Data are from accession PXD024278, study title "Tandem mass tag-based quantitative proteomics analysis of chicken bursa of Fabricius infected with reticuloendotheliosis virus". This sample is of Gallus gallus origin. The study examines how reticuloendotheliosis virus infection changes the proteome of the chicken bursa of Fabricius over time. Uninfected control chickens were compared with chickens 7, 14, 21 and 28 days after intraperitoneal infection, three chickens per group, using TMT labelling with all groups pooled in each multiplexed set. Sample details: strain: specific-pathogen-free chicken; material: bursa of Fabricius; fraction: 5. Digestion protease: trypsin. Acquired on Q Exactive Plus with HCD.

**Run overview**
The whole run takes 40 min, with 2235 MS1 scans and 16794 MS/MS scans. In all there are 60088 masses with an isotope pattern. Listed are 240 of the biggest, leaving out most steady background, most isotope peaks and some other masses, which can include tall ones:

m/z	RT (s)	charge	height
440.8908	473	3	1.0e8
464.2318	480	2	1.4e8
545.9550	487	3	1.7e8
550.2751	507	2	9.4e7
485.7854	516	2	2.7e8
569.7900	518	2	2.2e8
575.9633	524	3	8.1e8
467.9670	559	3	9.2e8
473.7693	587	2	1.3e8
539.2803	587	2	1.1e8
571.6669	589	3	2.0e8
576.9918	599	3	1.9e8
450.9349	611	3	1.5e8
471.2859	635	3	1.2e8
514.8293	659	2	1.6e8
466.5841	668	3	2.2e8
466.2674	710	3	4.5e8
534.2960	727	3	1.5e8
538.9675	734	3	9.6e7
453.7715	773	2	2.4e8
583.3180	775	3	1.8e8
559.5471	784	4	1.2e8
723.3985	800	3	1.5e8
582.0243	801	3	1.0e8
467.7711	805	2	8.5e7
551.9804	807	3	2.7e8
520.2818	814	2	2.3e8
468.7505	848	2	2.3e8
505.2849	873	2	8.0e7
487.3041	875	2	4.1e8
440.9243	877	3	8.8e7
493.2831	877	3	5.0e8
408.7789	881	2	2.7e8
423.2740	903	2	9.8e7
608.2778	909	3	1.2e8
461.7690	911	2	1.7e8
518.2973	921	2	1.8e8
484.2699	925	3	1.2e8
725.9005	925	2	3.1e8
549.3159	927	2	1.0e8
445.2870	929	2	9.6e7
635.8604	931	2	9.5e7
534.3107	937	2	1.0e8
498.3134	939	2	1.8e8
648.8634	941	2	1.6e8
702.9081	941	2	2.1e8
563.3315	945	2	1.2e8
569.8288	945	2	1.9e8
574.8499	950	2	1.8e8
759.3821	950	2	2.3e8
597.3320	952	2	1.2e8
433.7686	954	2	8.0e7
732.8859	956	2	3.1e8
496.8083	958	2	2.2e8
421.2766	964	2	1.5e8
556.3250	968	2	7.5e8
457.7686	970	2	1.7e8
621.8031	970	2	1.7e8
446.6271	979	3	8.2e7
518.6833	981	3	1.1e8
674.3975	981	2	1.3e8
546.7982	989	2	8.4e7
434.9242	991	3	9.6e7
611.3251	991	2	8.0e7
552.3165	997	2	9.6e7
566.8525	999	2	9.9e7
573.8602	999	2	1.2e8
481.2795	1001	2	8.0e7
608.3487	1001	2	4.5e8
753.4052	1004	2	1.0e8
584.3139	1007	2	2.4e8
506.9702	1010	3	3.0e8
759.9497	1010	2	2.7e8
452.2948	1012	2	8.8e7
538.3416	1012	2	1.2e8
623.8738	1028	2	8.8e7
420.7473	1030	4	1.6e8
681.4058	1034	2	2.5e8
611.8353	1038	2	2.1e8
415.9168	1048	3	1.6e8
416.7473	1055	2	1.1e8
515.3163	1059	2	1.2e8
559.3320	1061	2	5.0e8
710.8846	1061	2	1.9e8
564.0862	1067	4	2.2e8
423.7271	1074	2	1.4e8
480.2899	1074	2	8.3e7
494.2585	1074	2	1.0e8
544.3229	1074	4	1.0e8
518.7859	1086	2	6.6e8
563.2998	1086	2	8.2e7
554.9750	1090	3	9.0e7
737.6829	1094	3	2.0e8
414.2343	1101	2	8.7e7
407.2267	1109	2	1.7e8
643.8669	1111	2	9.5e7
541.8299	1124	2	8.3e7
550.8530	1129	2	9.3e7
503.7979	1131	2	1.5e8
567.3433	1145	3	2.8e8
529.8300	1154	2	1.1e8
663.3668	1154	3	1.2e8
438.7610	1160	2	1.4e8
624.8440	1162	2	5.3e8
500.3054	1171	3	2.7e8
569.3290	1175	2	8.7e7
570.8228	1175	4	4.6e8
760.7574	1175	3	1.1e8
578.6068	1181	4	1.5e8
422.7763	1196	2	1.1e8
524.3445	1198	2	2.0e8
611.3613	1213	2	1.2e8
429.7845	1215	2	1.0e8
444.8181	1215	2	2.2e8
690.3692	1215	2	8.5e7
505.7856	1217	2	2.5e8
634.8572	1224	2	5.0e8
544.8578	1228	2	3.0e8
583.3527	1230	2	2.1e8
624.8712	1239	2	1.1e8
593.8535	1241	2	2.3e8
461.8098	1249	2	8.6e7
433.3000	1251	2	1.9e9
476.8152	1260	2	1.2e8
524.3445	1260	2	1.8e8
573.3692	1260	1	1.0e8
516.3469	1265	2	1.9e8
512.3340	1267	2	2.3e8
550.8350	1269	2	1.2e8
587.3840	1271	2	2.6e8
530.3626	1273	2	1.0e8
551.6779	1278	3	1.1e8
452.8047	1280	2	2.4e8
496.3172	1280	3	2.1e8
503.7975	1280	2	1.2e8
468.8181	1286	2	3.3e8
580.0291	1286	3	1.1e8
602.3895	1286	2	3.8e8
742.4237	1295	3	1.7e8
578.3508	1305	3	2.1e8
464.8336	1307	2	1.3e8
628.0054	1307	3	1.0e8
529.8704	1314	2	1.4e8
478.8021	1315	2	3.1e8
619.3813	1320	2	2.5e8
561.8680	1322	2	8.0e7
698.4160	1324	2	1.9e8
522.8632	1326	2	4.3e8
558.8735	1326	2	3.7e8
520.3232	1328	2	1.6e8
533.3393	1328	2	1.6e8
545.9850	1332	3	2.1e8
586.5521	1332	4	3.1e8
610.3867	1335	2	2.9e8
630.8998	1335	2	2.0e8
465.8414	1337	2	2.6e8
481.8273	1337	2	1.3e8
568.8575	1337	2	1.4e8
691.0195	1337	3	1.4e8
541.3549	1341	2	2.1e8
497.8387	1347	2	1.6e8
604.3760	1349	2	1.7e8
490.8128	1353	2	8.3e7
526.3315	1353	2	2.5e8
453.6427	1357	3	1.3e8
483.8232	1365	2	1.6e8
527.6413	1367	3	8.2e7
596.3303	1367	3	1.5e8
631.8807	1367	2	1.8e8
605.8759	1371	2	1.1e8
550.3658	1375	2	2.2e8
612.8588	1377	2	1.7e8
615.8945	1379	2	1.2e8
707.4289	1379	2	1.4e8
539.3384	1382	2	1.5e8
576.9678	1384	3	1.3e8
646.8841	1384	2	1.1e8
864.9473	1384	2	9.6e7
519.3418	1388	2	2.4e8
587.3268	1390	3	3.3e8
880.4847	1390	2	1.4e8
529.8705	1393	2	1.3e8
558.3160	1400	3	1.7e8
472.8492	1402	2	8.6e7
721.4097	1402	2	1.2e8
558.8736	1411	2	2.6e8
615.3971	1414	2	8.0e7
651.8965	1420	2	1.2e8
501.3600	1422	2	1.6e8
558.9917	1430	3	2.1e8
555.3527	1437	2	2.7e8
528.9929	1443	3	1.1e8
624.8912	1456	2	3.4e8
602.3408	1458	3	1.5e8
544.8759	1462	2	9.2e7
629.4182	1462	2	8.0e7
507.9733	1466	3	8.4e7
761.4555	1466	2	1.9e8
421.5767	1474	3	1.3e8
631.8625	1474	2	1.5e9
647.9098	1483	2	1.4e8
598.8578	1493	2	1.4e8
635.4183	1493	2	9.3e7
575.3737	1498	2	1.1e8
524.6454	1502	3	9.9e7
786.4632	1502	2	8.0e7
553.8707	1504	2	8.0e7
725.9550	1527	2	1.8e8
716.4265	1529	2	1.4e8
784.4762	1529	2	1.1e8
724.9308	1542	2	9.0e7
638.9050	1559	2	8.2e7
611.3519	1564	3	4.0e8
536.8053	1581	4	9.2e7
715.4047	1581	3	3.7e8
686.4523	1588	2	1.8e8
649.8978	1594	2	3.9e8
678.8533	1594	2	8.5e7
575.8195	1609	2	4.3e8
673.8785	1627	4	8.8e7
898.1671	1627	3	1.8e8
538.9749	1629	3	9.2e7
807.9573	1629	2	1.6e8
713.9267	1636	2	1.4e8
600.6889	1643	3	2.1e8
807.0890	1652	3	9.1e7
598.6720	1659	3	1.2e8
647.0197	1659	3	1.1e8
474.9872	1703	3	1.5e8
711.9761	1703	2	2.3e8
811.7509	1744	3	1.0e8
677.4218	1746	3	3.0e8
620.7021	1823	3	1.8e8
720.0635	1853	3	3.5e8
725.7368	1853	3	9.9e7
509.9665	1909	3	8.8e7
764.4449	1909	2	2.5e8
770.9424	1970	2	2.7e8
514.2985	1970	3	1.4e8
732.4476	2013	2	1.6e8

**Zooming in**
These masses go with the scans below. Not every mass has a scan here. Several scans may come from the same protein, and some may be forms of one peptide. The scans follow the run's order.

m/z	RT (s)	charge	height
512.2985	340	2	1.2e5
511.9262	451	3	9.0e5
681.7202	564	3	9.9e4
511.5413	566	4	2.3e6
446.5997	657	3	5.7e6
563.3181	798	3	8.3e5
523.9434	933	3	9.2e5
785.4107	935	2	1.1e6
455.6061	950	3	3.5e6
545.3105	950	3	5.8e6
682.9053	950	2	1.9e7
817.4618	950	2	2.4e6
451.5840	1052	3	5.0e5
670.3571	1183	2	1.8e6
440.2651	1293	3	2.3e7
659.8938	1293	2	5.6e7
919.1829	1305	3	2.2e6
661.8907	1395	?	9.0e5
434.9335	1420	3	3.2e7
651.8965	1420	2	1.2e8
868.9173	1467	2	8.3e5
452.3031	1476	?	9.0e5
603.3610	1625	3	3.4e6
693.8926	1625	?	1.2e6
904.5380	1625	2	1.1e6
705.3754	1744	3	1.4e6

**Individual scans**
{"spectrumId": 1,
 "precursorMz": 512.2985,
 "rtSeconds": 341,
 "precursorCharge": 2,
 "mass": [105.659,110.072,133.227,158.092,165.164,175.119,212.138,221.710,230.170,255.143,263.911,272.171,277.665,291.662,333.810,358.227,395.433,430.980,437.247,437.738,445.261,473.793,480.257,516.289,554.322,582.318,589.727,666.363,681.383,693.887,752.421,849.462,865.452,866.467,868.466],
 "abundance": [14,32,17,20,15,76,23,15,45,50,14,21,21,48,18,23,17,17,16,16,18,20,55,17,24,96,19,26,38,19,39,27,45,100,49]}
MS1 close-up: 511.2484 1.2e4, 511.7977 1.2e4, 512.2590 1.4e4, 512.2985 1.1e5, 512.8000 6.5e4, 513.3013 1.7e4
Candidate peptides:
- (tmt)-QSHVAPR (firm, 99%)
Source protein: Ubiquitin carboxyl-terminal hydrolase (RCJMB04_11i7, Q5ZKD8)
Matched peaks:
b3	582.318
y1	175.119
y2-NH3	255.143
cleaved tag	230.170
b5	752.421
b4	681.383
Imm-H	110.072
b6	849.462
y6	666.363
a3	554.322
b1	358.227
y2	272.171
y1-NH3	158.092
b2	445.261

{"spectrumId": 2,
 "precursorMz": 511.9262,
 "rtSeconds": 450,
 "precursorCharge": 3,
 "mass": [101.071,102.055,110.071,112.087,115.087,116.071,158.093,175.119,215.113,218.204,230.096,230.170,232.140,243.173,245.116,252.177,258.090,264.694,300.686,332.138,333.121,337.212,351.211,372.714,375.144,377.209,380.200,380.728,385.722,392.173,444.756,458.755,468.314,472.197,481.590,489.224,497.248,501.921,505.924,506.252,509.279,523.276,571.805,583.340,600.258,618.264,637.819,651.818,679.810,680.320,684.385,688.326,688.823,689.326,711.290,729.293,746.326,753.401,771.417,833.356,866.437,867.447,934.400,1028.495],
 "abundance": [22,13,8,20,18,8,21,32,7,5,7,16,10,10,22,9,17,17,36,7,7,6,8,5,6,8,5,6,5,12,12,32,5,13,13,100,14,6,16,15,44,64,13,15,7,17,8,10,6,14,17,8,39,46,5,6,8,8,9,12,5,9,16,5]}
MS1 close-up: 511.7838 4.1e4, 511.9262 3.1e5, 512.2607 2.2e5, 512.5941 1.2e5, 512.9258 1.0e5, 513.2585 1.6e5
Candidate peptides:
- (tmt)-VRDTSQEPC(cam)GR (firm, 99%)
Source protein: Ankyrin 3 (ANK3, A0A8V0XYM2)
Matched peaks:
y4	489.224
b7++	523.276
b3++	300.686
y1	175.119
b6++	458.755
y4++	245.116
Imm-Q	101.071
y1-NH3	158.093
Imm-R-NH3	112.087
y5	618.264
b4-NH3	684.385
int. PC(cam)	258.090
y8	934.400
precursor-H2O+++	505.924
cleaved tag	230.170
b3-NH3	583.340
precursor-NH3+++	506.252
b10++	680.320
b8++	571.805
y4-NH3	472.197
Imm-E	102.055
y3	392.173
y7	833.356
y2	232.140
b2++	243.173
b9++	651.818
b5-NH3	771.417
y6	746.326
b4++	351.211
y2-NH3	215.113
int. PC(cam)-CO	230.096
y5-H2O	600.258
y6-NH3	729.293
y3-NH3	375.144
b5-H2O++	385.722
b2-NH3	468.314

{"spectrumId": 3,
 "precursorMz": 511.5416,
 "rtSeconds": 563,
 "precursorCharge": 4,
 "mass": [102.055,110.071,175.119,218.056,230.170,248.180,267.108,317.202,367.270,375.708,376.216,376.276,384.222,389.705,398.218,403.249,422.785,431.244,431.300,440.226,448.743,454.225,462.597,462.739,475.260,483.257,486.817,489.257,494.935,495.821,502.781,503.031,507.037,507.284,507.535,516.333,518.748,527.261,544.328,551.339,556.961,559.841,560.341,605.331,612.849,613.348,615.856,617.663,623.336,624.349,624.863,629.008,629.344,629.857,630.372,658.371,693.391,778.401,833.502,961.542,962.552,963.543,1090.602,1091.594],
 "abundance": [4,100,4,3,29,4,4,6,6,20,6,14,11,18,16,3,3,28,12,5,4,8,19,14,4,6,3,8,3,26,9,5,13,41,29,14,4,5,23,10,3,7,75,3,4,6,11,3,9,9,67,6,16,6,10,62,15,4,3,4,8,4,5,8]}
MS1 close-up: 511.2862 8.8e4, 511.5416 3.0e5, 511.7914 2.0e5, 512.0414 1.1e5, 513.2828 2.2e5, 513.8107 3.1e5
Candidate peptides:
- (tmt)-SNLNHEEEQK(tmt)K(tmt) (firm, 99%)
Source protein: Kinetochore protein SPC25 (SPC25, A0A8V0ZXG0)
Matched peaks:
Imm-H	110.071
y5++	560.341
y6++	624.863
b4	658.371
precursor-NH3++++	507.284
precursor-NH3++++ 13C	507.535
cleaved tag	230.170
b2	431.244
y4++	495.821
b3	544.328
y8++++	375.708
y7+++	462.597
b5-NH3++	389.705
b5++	398.218
y7++	693.391
y1	376.276
a3	516.333
b6++	462.739
precursor-H2O++++	507.037
y3++	431.300
y6-H2O++	615.856
a4	630.372
y5-H2O++	551.339
b6-NH3++	454.225
y2++	367.270
b1	317.202
b7++	527.261
b7-NH3++	518.748
int. HE	267.108
Imm-E	102.055
b5-NH3	778.401
y3-NH3++	422.785
a2	403.249
y4-H2O++	486.817

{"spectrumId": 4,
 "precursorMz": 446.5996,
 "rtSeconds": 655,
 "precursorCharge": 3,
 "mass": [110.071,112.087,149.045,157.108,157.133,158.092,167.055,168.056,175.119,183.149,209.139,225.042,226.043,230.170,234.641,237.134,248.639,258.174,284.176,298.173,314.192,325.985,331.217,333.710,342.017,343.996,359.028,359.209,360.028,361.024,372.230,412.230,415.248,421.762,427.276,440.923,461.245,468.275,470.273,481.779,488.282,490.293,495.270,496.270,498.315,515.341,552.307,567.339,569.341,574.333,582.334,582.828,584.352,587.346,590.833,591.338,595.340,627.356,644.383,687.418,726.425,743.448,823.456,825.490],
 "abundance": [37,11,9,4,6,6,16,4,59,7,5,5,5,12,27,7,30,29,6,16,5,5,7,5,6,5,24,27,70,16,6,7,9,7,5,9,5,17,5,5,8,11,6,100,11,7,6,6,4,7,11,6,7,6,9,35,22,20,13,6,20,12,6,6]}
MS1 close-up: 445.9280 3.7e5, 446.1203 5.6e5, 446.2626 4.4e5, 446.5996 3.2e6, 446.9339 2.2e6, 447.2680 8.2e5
Candidate peptides:
- (tmt)-EHVVEALRR (firm, 99%)
Source protein: Large ribosomal subunit protein uL16 (RPL10, Q08200)
Matched peaks:
b2	496.270
y1	175.119
Imm-H	110.071
b2++	248.639
y4++	258.174
b1	359.209
b3	595.340
y5-NH3	627.356
y6-NH3	726.425
a2	468.275
b3++	298.173
y5	644.383
cleaved tag	230.170
y6	743.448
y8++	490.293
Imm-R-NH3	112.087
b8++	582.334
y4-NH3	498.315
precursor-NH3+++	440.923
y2	331.217
int. HV	237.134
y7++	421.762
b5++	412.230
y4	515.341
a3	567.339
y7-NH3	825.490
y6++	372.230
y1-NH3	158.092
b5	823.456
y3-NH3	427.276
int. HV-CO	209.139
y2-NH3	314.192
int. EALR	470.273
y8-NH3++	481.779
y1-H2O	157.108

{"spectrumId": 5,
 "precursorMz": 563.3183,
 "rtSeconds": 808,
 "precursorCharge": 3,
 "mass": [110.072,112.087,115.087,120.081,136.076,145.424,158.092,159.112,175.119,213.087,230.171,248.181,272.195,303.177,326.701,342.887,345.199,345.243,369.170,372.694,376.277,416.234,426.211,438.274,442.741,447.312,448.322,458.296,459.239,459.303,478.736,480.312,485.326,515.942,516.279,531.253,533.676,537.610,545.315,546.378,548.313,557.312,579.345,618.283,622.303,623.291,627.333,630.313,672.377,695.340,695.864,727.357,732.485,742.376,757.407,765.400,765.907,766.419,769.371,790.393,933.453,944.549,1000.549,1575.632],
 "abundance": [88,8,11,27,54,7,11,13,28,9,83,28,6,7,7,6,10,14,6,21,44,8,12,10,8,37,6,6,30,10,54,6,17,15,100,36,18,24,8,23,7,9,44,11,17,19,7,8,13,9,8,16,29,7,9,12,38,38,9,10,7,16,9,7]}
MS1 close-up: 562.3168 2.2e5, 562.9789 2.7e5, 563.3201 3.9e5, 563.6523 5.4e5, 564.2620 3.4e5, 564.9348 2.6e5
Candidate peptides:
- (tmt)-DAN(deam)GRPDSVVAK(tmt) (firm, 99%)
Source protein: Ubiquitin carboxyl-terminal hydrolase (RCJMB04_11i7, Q5ZKD8)
Matched peaks:
cleaved tag	230.171
b7++	478.736
y1	376.277
y9++	579.345
y2	447.312
b3	531.253
y5	732.485
y3	546.378
b5++	372.694
b5-NH3	727.357
y7	944.549
y11++	672.377
int. N(deam)GRP	426.211
b1	345.199
precursor-H2O+++	557.312
Imm-R-NH3	112.087
b2	416.234

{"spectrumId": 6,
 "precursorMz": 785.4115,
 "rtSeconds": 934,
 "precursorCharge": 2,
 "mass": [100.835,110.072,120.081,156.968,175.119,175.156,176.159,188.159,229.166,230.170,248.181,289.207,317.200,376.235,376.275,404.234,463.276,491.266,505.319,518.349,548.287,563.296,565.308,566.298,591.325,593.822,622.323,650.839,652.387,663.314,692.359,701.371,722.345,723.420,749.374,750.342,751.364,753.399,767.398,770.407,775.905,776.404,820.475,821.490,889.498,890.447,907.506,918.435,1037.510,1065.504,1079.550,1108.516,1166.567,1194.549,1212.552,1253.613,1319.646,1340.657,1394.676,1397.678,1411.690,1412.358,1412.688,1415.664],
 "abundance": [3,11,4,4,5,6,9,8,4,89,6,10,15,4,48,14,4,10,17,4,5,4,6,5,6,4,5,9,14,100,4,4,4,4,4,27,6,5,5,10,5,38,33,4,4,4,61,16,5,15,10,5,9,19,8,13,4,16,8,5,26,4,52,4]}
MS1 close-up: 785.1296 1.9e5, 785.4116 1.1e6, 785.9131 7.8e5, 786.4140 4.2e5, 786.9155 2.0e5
Candidate peptides:
- (tmt)-SSSGDSPAFEK(tmt) (firm, 99%)
Source protein: poly(ADP-ribose) glycohydrolase (PARG, A0A8V0YA90)
Matched peaks:
b5	663.314
cleaved tag	230.170
y6	907.506
y1	376.275
precursor-H2O++	776.404
y5	820.475
b6	750.342
b10	1194.549
y2	505.319
b8	918.435
b9	1065.504
b1	317.200
y3	652.387
b2	404.234
y10	1253.613
a1	289.207
b3	491.266
y8	1079.550
b4	548.287
a9	1037.510
a8	890.447
a3	463.276
Imm-F	120.081
y4	723.420
y6-H2O	889.498
a2	376.235

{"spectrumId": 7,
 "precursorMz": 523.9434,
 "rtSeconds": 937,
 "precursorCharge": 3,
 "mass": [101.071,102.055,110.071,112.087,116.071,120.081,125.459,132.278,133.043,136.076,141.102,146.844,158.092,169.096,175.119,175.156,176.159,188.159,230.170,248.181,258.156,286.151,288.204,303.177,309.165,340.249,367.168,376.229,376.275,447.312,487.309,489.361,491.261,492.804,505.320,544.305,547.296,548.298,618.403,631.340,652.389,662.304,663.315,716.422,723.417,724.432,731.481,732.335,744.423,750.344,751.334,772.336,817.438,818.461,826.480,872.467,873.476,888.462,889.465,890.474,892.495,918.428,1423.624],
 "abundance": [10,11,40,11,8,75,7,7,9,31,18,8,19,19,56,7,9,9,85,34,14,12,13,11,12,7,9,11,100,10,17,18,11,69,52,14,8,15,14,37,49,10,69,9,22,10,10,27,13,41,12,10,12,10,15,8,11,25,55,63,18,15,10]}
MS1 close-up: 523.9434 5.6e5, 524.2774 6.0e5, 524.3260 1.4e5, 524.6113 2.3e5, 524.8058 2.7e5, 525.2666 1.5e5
The same neutral mass as scan 6, in a different charge state and at about the same time. Shared peaks include that scan's b4, b5, b6, b8, y1, y2, y3 and y4.
Candidate peptides:
- (tmt)-SSSGDSPAFEK(tmt) (firm, 99%)
Source protein: poly(ADP-ribose) glycohydrolase (PARG, A0A8V0YA90)
Matched peaks:
y1	376.275
cleaved tag	230.170
Imm-F	120.081
b5	663.315
y6-NH3	890.474
y2	505.320
y3	652.389
b6	750.344
b6-H2O	732.335
y4	723.417
y2-H2O	487.309
b4	548.298
b8	918.428
Imm-E	102.055
b3	491.261

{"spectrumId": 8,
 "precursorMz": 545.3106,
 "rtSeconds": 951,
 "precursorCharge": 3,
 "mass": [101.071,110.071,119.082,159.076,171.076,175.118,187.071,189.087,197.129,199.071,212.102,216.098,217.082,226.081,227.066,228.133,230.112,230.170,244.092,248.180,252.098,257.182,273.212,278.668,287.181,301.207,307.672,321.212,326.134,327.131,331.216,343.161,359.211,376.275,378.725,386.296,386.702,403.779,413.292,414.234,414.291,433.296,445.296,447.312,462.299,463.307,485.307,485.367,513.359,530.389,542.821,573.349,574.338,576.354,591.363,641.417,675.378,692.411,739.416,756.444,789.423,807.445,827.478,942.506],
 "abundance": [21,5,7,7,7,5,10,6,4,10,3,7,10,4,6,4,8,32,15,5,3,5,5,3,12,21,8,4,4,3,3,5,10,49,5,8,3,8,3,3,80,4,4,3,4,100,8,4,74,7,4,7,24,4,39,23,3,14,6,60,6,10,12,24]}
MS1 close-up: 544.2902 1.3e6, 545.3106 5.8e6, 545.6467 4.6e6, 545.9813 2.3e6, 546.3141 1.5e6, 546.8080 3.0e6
Candidate peptides:
- (tmt)-AIVQDADTQSK(tmt) (firm, 99%)
Source protein: Dynactin subunit 2 (DCTN2, Q9PTG6)
Matched peaks:
y2	463.307
b2	414.291
b3	513.359
b5	756.444
y1	376.275
y3	591.363
cleaved tag	230.170
y3-NH3	574.338
b7	942.506
b4	641.417
b1	301.207
Imm-Q	101.071
int. QD	244.092
y4	692.411
b6	827.478
y3-H2O++	287.181
int. DT-H2O	199.071
int. DT	217.082
y5	807.445
int. DA	187.071
a2	386.296
int. TQ	230.112
int. DA-CO	159.076
int. QS	216.098
y3-H2O	573.349
y5-H2O	789.423
int. DT-CO	189.087
b5-NH3	739.416
a1	273.212
int. VQD	343.161
y2-H2O	445.296
a3	485.367
int. VQ	228.133
int. TQ-H2O	212.102

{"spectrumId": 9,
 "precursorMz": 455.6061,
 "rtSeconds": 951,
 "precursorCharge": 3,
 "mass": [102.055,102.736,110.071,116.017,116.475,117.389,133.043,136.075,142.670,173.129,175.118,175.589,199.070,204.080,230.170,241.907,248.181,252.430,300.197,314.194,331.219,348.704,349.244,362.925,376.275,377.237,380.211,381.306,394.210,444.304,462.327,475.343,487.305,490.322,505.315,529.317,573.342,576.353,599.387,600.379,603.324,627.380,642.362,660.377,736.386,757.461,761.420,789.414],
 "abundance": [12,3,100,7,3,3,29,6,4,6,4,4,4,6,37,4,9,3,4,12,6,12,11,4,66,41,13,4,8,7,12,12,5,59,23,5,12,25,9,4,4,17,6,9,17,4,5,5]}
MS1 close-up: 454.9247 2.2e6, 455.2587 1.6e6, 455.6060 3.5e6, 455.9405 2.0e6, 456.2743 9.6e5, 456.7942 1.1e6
Candidate peptides:
- (tmt)-TIESETVK(tmt) (firm, 99%)
Source protein: Mitochondrial import inner membrane translocase subunit TIM44 (TIMM44, F1NU71)
Matched peaks:
y1	376.275
cleaved tag	230.170
Imm-E	102.055
y2	475.343
b3	573.342
b4	660.377
b2	444.304
b1	331.219
b4-H2O	642.362
b5	789.414
a5	761.420

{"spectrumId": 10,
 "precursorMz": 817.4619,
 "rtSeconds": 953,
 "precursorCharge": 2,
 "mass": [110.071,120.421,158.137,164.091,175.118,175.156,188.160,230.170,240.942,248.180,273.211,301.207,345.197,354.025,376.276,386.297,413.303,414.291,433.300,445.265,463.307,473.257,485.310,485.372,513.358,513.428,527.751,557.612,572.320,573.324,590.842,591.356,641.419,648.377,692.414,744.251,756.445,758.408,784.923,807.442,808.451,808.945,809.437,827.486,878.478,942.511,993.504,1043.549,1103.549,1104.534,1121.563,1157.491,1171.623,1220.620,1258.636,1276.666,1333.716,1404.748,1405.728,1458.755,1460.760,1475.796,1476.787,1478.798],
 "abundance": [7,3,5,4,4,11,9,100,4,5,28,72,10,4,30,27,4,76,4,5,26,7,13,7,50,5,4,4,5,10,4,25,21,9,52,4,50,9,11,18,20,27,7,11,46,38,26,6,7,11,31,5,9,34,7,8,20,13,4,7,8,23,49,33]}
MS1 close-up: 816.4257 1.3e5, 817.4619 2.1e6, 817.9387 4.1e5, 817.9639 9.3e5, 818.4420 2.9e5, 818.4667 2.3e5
The same neutral mass as scan 8, in a different charge state and at about the same time. The peaks in common include that scan's b4, b5, b6, b7, y1, y2, y4 and y5.
Candidate peptides:
- (tmt)-AIVQDADTQSK(tmt) (firm, 99%)
Source protein: Dynactin subunit 2 (DCTN2, Q9PTG6)
Matched peaks:
cleaved tag	230.170
b2	414.291
b1	301.207
y4	692.414
b5	756.445
b3	513.358
y6	878.478
b7	942.511
y9	1220.620
y8	1121.563
y1	376.276
a1	273.211
a2	386.297
precursor-NH3++	808.945
y7	993.504
y2	463.307
b4	641.419
y10	1333.716
precursor-H2O++	808.451
y5	807.442
y8-NH3	1104.534
b6	827.486
b9	1171.623
y8-H2O	1103.549
b10	1258.636
b8	1043.549

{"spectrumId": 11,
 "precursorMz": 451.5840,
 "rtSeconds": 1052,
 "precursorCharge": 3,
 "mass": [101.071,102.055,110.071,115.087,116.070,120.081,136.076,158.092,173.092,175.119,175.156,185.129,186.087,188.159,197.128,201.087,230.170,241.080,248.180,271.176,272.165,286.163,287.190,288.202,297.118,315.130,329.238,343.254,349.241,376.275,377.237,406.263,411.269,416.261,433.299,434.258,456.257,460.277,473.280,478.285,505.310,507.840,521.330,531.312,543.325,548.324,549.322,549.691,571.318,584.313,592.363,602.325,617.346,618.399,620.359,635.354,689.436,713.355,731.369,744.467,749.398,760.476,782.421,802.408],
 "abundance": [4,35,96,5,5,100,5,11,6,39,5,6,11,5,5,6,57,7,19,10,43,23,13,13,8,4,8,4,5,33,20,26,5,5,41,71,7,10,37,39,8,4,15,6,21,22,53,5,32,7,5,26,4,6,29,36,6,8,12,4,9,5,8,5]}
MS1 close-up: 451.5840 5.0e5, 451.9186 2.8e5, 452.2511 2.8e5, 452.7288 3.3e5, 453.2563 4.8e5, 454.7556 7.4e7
Candidate peptides:
- (tmt)-GFHFSDGK(tmt) (firm, 99%)
Source protein: Proline rich coiled-coil 2B (PRRC2B, A0A8V1AFE0)
Matched peaks:
Imm-F	120.081
Imm-H	110.071
b2	434.258
cleaved tag	230.170
y2	433.299
y4	635.354
y1	376.275
b3	571.318
a2	406.263
b3++	286.163
y3	548.324
a3	543.325
b1	287.190
y5	782.421
y4-H2O	617.346
Probable co-eluting peptide: (tmt)-FTAAEEGQLR (3+), giving y1 175.119, y2 288.202, y3 416.261, y4 473.280, b2 478.285, b3 549.322, y5 602.325, b4 620.359, y6 731.369, b5 749.398, y7 802.408

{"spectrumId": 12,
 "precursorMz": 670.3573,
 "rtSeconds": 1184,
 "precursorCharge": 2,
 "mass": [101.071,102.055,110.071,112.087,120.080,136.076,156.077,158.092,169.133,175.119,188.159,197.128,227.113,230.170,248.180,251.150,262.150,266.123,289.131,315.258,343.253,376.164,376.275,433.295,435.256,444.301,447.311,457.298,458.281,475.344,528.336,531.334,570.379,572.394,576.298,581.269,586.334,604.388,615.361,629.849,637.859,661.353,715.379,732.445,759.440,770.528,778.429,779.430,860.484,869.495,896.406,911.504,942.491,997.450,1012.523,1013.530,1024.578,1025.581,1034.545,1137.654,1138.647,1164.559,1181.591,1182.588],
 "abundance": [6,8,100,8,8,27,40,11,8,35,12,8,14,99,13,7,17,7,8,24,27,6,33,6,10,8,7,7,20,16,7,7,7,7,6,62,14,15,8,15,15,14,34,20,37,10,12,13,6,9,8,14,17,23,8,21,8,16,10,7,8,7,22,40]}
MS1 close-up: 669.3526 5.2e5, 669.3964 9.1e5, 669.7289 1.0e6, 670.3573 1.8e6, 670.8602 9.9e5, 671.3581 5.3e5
Candidate peptides:
- (tmt)-ITSLDTSSMR (firm, 99%)
Source protein: Nuclear receptor coactivator (NCOA2, A0A8V0XK21)
Matched peaks:
cleaved tag	230.170
y5	581.269
b5	759.440
y1	175.119
b1	343.253
a1	315.258
y9	997.450
precursor-H2O++	661.353
y1-NH3	158.092
b8	1034.545
y8	896.406
b2	444.301
y2-NH3	289.131
Imm-R-NH3	112.087
b3	531.334
y3-NH3	376.164
b6	860.484

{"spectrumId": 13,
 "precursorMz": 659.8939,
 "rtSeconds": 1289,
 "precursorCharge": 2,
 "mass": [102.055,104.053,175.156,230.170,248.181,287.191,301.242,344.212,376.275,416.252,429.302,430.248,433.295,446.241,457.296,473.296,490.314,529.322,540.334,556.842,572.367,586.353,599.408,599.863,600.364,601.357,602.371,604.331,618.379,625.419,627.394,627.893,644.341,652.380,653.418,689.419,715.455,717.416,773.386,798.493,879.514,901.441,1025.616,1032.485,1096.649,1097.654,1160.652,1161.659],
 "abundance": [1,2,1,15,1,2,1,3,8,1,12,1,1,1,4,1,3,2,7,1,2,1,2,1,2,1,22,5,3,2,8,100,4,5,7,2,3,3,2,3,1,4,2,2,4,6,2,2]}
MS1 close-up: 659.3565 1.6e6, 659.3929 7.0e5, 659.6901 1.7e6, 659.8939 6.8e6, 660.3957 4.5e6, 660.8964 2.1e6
Candidate peptides:
- (tmt)-GGIM(ox)IPEK(tmt) (firm, 99%)
Source protein: 10 kDa heat shock protein, mitochondrial (HSPE1, A0A8V0YR61)
Matched peaks:
precursor-CH4SO++	627.893
y3	602.371
cleaved tag	230.170
a3	429.302
y1	376.275
b5-CH4SO	653.418
b4-CH4SO	540.334
b4	604.331
b3	457.296
b2	344.212
y5-CH4SO	798.493
y4	715.455
b5	717.416
a5	689.419
b1	287.191
Imm-M	104.053
Imm-E	102.055
b7-CH4SO	879.514

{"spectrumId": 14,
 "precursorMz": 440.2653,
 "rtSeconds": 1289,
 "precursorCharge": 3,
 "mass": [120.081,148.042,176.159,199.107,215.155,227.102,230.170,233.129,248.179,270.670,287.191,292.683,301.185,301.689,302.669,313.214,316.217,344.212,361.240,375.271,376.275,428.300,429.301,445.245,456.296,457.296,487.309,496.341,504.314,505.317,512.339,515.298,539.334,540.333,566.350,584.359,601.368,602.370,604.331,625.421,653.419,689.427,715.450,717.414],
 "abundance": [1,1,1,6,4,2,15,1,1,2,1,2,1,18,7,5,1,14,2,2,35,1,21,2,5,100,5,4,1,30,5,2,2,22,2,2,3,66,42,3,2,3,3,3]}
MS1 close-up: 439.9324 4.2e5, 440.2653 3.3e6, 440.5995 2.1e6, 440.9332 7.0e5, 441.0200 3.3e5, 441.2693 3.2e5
The same neutral mass as scan 13, at another charge and at about the same time. Recurring here: scan 13's b1, b2, b3, b4, b5, y1, y3 and y4.
Candidate peptides:
- (tmt)-GGIM(ox)IPEK(tmt) (firm, 99%)
Source protein: 10 kDa heat shock protein, mitochondrial (HSPE1, A0A8V0YR61)
Matched peaks:
b3	457.296
y3	602.370
b4	604.331
y1	376.275
y2	505.317
b4-CH4SO	540.333
a3	429.301
y3++	301.689
cleaved tag	230.170
b2	344.212
int. PE-CO	199.107
y2-H2O	487.309
b5	717.414
y4	715.450
int. PE	227.102
y3-H2O	584.359
b5-CH4SO	653.419
y3-H2O++	292.683
a2	316.217
b1	287.191

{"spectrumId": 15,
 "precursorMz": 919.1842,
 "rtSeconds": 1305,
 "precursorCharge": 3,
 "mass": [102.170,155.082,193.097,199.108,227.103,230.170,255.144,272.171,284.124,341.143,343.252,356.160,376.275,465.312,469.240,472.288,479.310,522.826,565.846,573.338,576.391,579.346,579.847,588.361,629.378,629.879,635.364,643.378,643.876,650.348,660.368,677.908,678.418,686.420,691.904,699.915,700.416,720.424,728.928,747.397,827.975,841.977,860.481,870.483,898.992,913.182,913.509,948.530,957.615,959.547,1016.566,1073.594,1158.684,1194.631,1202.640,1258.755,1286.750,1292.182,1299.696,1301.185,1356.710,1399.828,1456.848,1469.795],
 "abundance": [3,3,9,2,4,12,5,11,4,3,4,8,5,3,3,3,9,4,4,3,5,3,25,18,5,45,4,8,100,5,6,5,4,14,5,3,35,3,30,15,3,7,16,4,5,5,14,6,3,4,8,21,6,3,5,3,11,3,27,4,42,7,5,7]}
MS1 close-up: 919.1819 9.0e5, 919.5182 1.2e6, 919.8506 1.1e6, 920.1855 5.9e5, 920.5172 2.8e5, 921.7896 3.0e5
Candidate peptides:
- (tmt)-IK(tmt)QESNQIGPEGGVLSSTTVPR (firm, 99%)
Source protein: Ankyrin 3 (ANK3, A0A8V0XYM2)
Matched peaks:
b7++	643.876
y14	1356.710
b8++	700.416
b9++	728.928
y13	1299.696
b6++	579.847
y11	1073.594
y8	860.481
y7	747.397
precursor-NH3+++	913.509
cleaved tag	230.170
b7	1286.750
y2	272.171
b4++	479.310
y10	1016.566
y15	1469.795
b8	1399.828
b11++	841.977
b6	1158.684
y6	660.368
b14++	948.530
b13++	898.992
y2-NH3	255.144
y13++	650.348
y12	1202.640
b9	1456.848
precursor-H2O+++	913.182
b8-NH3++	691.904
y9	959.547
b7-NH3++	635.364
b5++	522.826
int. GPE	284.124
b1	343.252
int. PE	227.103
b12++	870.483
int. GP	155.082
a7	1258.755
int. GPEG	341.143
y5	573.338
b4	957.615
y4	472.288
int. PE-CO	199.108

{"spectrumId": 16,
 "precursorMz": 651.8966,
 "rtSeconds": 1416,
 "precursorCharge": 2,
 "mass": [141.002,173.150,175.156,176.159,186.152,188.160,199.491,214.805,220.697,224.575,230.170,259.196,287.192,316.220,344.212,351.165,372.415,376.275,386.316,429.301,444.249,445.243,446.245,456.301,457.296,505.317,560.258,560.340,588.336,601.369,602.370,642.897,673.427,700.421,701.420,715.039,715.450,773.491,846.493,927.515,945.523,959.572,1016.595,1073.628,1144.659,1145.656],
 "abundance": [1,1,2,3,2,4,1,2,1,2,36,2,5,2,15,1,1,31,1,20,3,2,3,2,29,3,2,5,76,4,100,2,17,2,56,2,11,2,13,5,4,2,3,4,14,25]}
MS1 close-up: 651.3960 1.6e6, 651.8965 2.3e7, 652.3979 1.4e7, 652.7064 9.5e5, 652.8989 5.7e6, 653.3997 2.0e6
Relative to scan 13, the neutral mass is about 15.99 Da lighter. The peaks in common include that scan's b1, b2, b3, y1, y3 and y4. Shifted by that mass: scan 13's b4 to 588.336, b5 to 701.420.
Candidate peptides:
- (tmt)-GGIMIPEK(tmt) (firm, 99%)
Source protein: 10 kDa heat shock protein, mitochondrial (HSPE1, A0A8V0YR61)
Matched peaks:
y3	602.370
b4	588.336
b5	701.420
cleaved tag	230.170
y1	376.275
b3	457.296
a3	429.301
a5	673.427
b2	344.212
y5	846.493
y4	715.450
b1	287.192
a4	560.340
b7	927.515
y2	505.317
y7	1016.595
a1	259.196
a2	316.220
y6	959.572

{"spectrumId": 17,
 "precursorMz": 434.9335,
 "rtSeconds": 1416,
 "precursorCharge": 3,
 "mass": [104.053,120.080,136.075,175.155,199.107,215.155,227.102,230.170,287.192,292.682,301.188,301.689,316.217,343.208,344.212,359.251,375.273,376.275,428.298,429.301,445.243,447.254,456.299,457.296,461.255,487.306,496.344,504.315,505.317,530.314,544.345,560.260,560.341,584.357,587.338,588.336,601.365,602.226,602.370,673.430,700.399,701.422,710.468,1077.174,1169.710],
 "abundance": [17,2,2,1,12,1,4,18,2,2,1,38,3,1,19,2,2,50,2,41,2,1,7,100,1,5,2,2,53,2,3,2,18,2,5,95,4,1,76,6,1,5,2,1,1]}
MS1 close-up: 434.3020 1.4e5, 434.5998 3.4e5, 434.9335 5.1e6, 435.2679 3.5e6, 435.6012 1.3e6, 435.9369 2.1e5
The same neutral mass as scan 16, in a different charge state and at about the same time. The peaks in common include scan 16's b1, b2, b3, b4, b5, y1, y2 and y3.
Candidate peptides:
- (tmt)-GGIMIPEK(tmt) (firm, 99%)
Source protein: 10 kDa heat shock protein, mitochondrial (HSPE1, A0A8V0YR61)
Matched peaks:
b3	457.296
b4	588.336
y3	602.370
y2	505.317
y1	376.275
a3	429.301
y3++	301.689
b2	344.212
a4	560.341
cleaved tag	230.170
Imm-M	104.053
int. PE-CO	199.107
a5	673.430
b5	701.422
y2-H2O	487.306
int. PE	227.102
a2	316.217
b1	287.192
y3-H2O	584.357
y3-H2O++	292.682
y1-NH3	359.251

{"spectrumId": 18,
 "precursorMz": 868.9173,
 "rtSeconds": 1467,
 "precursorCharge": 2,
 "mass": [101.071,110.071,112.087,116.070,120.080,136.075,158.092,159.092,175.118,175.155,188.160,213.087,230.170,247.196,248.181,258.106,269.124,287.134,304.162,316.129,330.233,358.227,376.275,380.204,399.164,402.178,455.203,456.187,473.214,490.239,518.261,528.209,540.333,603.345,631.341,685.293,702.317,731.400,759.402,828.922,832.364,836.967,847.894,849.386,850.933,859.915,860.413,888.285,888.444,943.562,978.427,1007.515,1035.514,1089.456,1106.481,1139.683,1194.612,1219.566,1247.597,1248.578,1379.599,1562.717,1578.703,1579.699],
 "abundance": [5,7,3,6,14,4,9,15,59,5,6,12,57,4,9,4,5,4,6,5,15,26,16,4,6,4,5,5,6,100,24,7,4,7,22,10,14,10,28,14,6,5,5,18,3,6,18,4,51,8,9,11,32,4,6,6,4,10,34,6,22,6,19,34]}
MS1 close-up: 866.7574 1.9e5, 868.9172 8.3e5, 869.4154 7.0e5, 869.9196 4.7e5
Candidate peptides:
- (tmt)-QC(cam)LQEFPDWER (firm, 99%)
Source protein: poly(ADP-ribose) glycohydrolase (PARG, A0A8V0YA90)
Matched peaks:
y3	490.239
y1	175.118
cleaved tag	230.170
b5	888.444
b8	1247.597
b6	1035.514
b4	759.402
b1	358.227
b2	518.261
b3	631.341
y10	1379.599
y6	849.386
precursor-NH3++	860.413
a1	330.233
Imm-W	159.092
y5	702.317
Imm-F	120.080
int. PD	213.087
a6	1007.515
y9	1219.566
y5-NH3	685.293
a4	731.400
y7	978.427
y1-NH3	158.092
a3	603.345
int. PDWE	528.209
int. PDW	399.164
y6-NH3	832.364
y2	304.162
precursor-H2O++	859.915
b10	1562.717
y8	1106.481
y3-NH3	473.214
int. WE	316.129
Imm-Q	101.071
int. QE	258.106
y8-NH3	1089.456
int. C(cam)LQ	402.178
y2-NH3	287.134
Imm-R-NH3	112.087

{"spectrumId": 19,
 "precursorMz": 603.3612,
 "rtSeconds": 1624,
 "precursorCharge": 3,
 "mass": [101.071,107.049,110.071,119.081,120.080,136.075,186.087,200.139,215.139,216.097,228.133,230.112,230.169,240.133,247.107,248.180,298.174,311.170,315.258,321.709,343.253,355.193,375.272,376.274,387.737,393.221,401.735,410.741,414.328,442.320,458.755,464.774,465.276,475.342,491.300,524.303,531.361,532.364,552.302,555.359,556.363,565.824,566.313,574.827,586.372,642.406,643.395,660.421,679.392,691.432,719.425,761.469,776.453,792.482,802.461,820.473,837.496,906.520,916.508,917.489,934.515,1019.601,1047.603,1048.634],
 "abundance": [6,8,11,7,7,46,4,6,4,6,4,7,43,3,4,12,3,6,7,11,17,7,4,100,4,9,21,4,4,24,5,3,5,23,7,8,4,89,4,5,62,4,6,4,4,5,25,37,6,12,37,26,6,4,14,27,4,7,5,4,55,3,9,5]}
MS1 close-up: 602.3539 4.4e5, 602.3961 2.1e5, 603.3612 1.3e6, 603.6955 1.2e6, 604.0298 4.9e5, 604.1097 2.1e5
Candidate peptides:
- (tmt)-LVNYTNLTQGVK(tmt) (firm, 99%)
Source protein: Solute carrier family 12 member 4 (SLC12A4, A0A3Q2U2M5)
Matched peaks:
y1	376.274
y3	532.364
b3	556.363
b6	934.515
Imm-Y	136.075
cleaved tag	230.169
b4	719.425
y4	660.421
b5	820.473
y5	761.469
y4-NH3	643.395
b2	442.320
y2	475.342
b1	343.253
b5-H2O	802.461
a4	691.432
b7	1047.603
int. TQ	230.112
a6	906.520
a1	315.258
Imm-Q	101.071
int. TN	216.097
int. NL-CO	200.139
y4-H2O	642.406
b6-H2O	916.508
b6-NH3	917.489
int. NL	228.133
int. QG	186.087
int. LT	215.139
a2	414.328
a5	792.482
a7	1019.601

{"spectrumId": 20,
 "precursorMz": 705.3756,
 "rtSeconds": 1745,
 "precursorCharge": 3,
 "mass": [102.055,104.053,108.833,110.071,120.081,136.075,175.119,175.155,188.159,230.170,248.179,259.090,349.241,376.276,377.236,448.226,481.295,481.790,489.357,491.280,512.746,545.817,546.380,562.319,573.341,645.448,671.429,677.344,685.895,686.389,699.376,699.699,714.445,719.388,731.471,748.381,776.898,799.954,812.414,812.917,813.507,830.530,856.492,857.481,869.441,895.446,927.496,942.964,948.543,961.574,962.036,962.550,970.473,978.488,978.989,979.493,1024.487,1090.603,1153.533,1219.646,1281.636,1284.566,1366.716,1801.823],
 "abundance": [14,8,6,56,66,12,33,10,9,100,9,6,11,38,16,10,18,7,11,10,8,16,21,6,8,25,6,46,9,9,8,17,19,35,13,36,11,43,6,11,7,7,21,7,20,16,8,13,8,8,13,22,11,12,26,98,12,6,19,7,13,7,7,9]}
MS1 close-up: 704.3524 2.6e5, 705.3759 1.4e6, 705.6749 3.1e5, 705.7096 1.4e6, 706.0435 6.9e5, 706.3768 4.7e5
Candidate peptides:
- (tmt)-FNADAFEEMVAQK(tmt)R (firm, 99%)
Source protein: Large ribosomal subunit protein uL16 (RPL10, Q08200)
Matched peaks:
cleaved tag	230.170
Imm-F	120.081
b4	677.344
b5	748.381
y10++	719.388
y1	175.119
y13++	869.441
b8	1153.533
y4-NH3	714.445
y6++	481.295
precursor-NH3+++	699.699
b6	895.446
y7++	545.817
b1	377.236
Imm-E	102.055
y4	731.471
b7	1024.487
y11++	776.898
y12++ 13C	812.917
a1	349.241
b2	491.280
y6	961.574
precursor-H2O+++	699.376
Imm-M	104.053
y5-NH3	813.507
y8	1219.646
b9	1284.566
y5	830.530
y9	1366.716
y7	1090.603
y12++	812.414
int. EE	259.090
b3	562.319

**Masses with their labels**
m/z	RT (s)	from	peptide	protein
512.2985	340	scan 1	(tmt)-QSHVAPR	Ubiquitin carboxyl-terminal hydrolase (Q5ZKD8)
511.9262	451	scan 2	(tmt)-VRDTSQEPC(cam)GR	ANK3
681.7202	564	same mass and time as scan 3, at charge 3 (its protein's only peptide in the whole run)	(tmt)-SNLNHEEEQK(tmt)K(tmt)	SPC25 (rests on one peptide)
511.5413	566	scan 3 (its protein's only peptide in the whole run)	(tmt)-SNLNHEEEQK(tmt)K(tmt)	SPC25 (rests on one peptide)
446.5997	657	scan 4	(tmt)-EHVVEALRR	RPL10
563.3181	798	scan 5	(tmt)-DAN(deam)GRPDSVVAK(tmt)	Ubiquitin carboxyl-terminal hydrolase (Q5ZKD8)
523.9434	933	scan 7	(tmt)-SSSGDSPAFEK(tmt)	PARG
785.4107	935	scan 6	(tmt)-SSSGDSPAFEK(tmt)	PARG
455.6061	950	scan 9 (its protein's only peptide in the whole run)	(tmt)-TIESETVK(tmt)	TIMM44 (rests on one peptide)
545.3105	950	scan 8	(tmt)-AIVQDADTQSK(tmt)	DCTN2
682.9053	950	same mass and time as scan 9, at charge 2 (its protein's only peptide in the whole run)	(tmt)-TIESETVK(tmt)	TIMM44 (rests on one peptide)
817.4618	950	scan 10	(tmt)-AIVQDADTQSK(tmt)	DCTN2
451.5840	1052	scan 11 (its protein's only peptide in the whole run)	(tmt)-GFHFSDGK(tmt)	PRRC2B (rests on one peptide)
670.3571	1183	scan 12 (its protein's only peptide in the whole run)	(tmt)-ITSLDTSSMR	NCOA2 (rests on one peptide)
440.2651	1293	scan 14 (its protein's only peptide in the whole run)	(tmt)-GGIM(ox)IPEK(tmt)	HSPE1 (rests on one peptide)
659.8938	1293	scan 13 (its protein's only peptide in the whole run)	(tmt)-GGIM(ox)IPEK(tmt)	HSPE1 (rests on one peptide)
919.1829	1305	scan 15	(tmt)-IK(tmt)QESNQIGPEGGVLSSTTVPR	ANK3
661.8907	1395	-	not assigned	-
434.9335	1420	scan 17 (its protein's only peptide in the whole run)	(tmt)-GGIMIPEK(tmt)	HSPE1 (rests on one peptide)
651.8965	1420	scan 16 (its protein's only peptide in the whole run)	(tmt)-GGIMIPEK(tmt)	HSPE1 (rests on one peptide)
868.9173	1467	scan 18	(tmt)-QC(cam)LQEFPDWER	PARG
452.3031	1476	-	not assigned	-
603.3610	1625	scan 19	(tmt)-LVNYTNLTQGVK(tmt)	SLC12A4
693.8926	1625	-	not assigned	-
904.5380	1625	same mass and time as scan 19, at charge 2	(tmt)-LVNYTNLTQGVK(tmt)	SLC12A4
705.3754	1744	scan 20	(tmt)-FNADAFEEMVAQK(tmt)R	RPL10

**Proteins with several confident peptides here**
- Scans 1 and 5: 2 peptides of Ubiquitin carboxyl-terminal hydrolase (RCJMB04_11i7, Q5ZKD8). These scans cover residues 392-398 and 447-458 of its 964 residues.
- Scans 2 and 15: 2 peptides of Ankyrin 3 (ANK3, A0A8V0XYM2). These scans cover residues 1134-1155 and 1395-1405 of its 1952 residues.
- Scans 4 and 20: 2 peptides of Large ribosomal subunit protein uL16 (RPL10, Q08200). These scans cover residues 141-149 and 171-184 of its 210 residues.
- Scans 6, 7 and 18: 2 peptides of poly(ADP-ribose) glycohydrolase (PARG, A0A8V0YA90). These scans cover residues 266-276 and 677-687 of its 956 residues.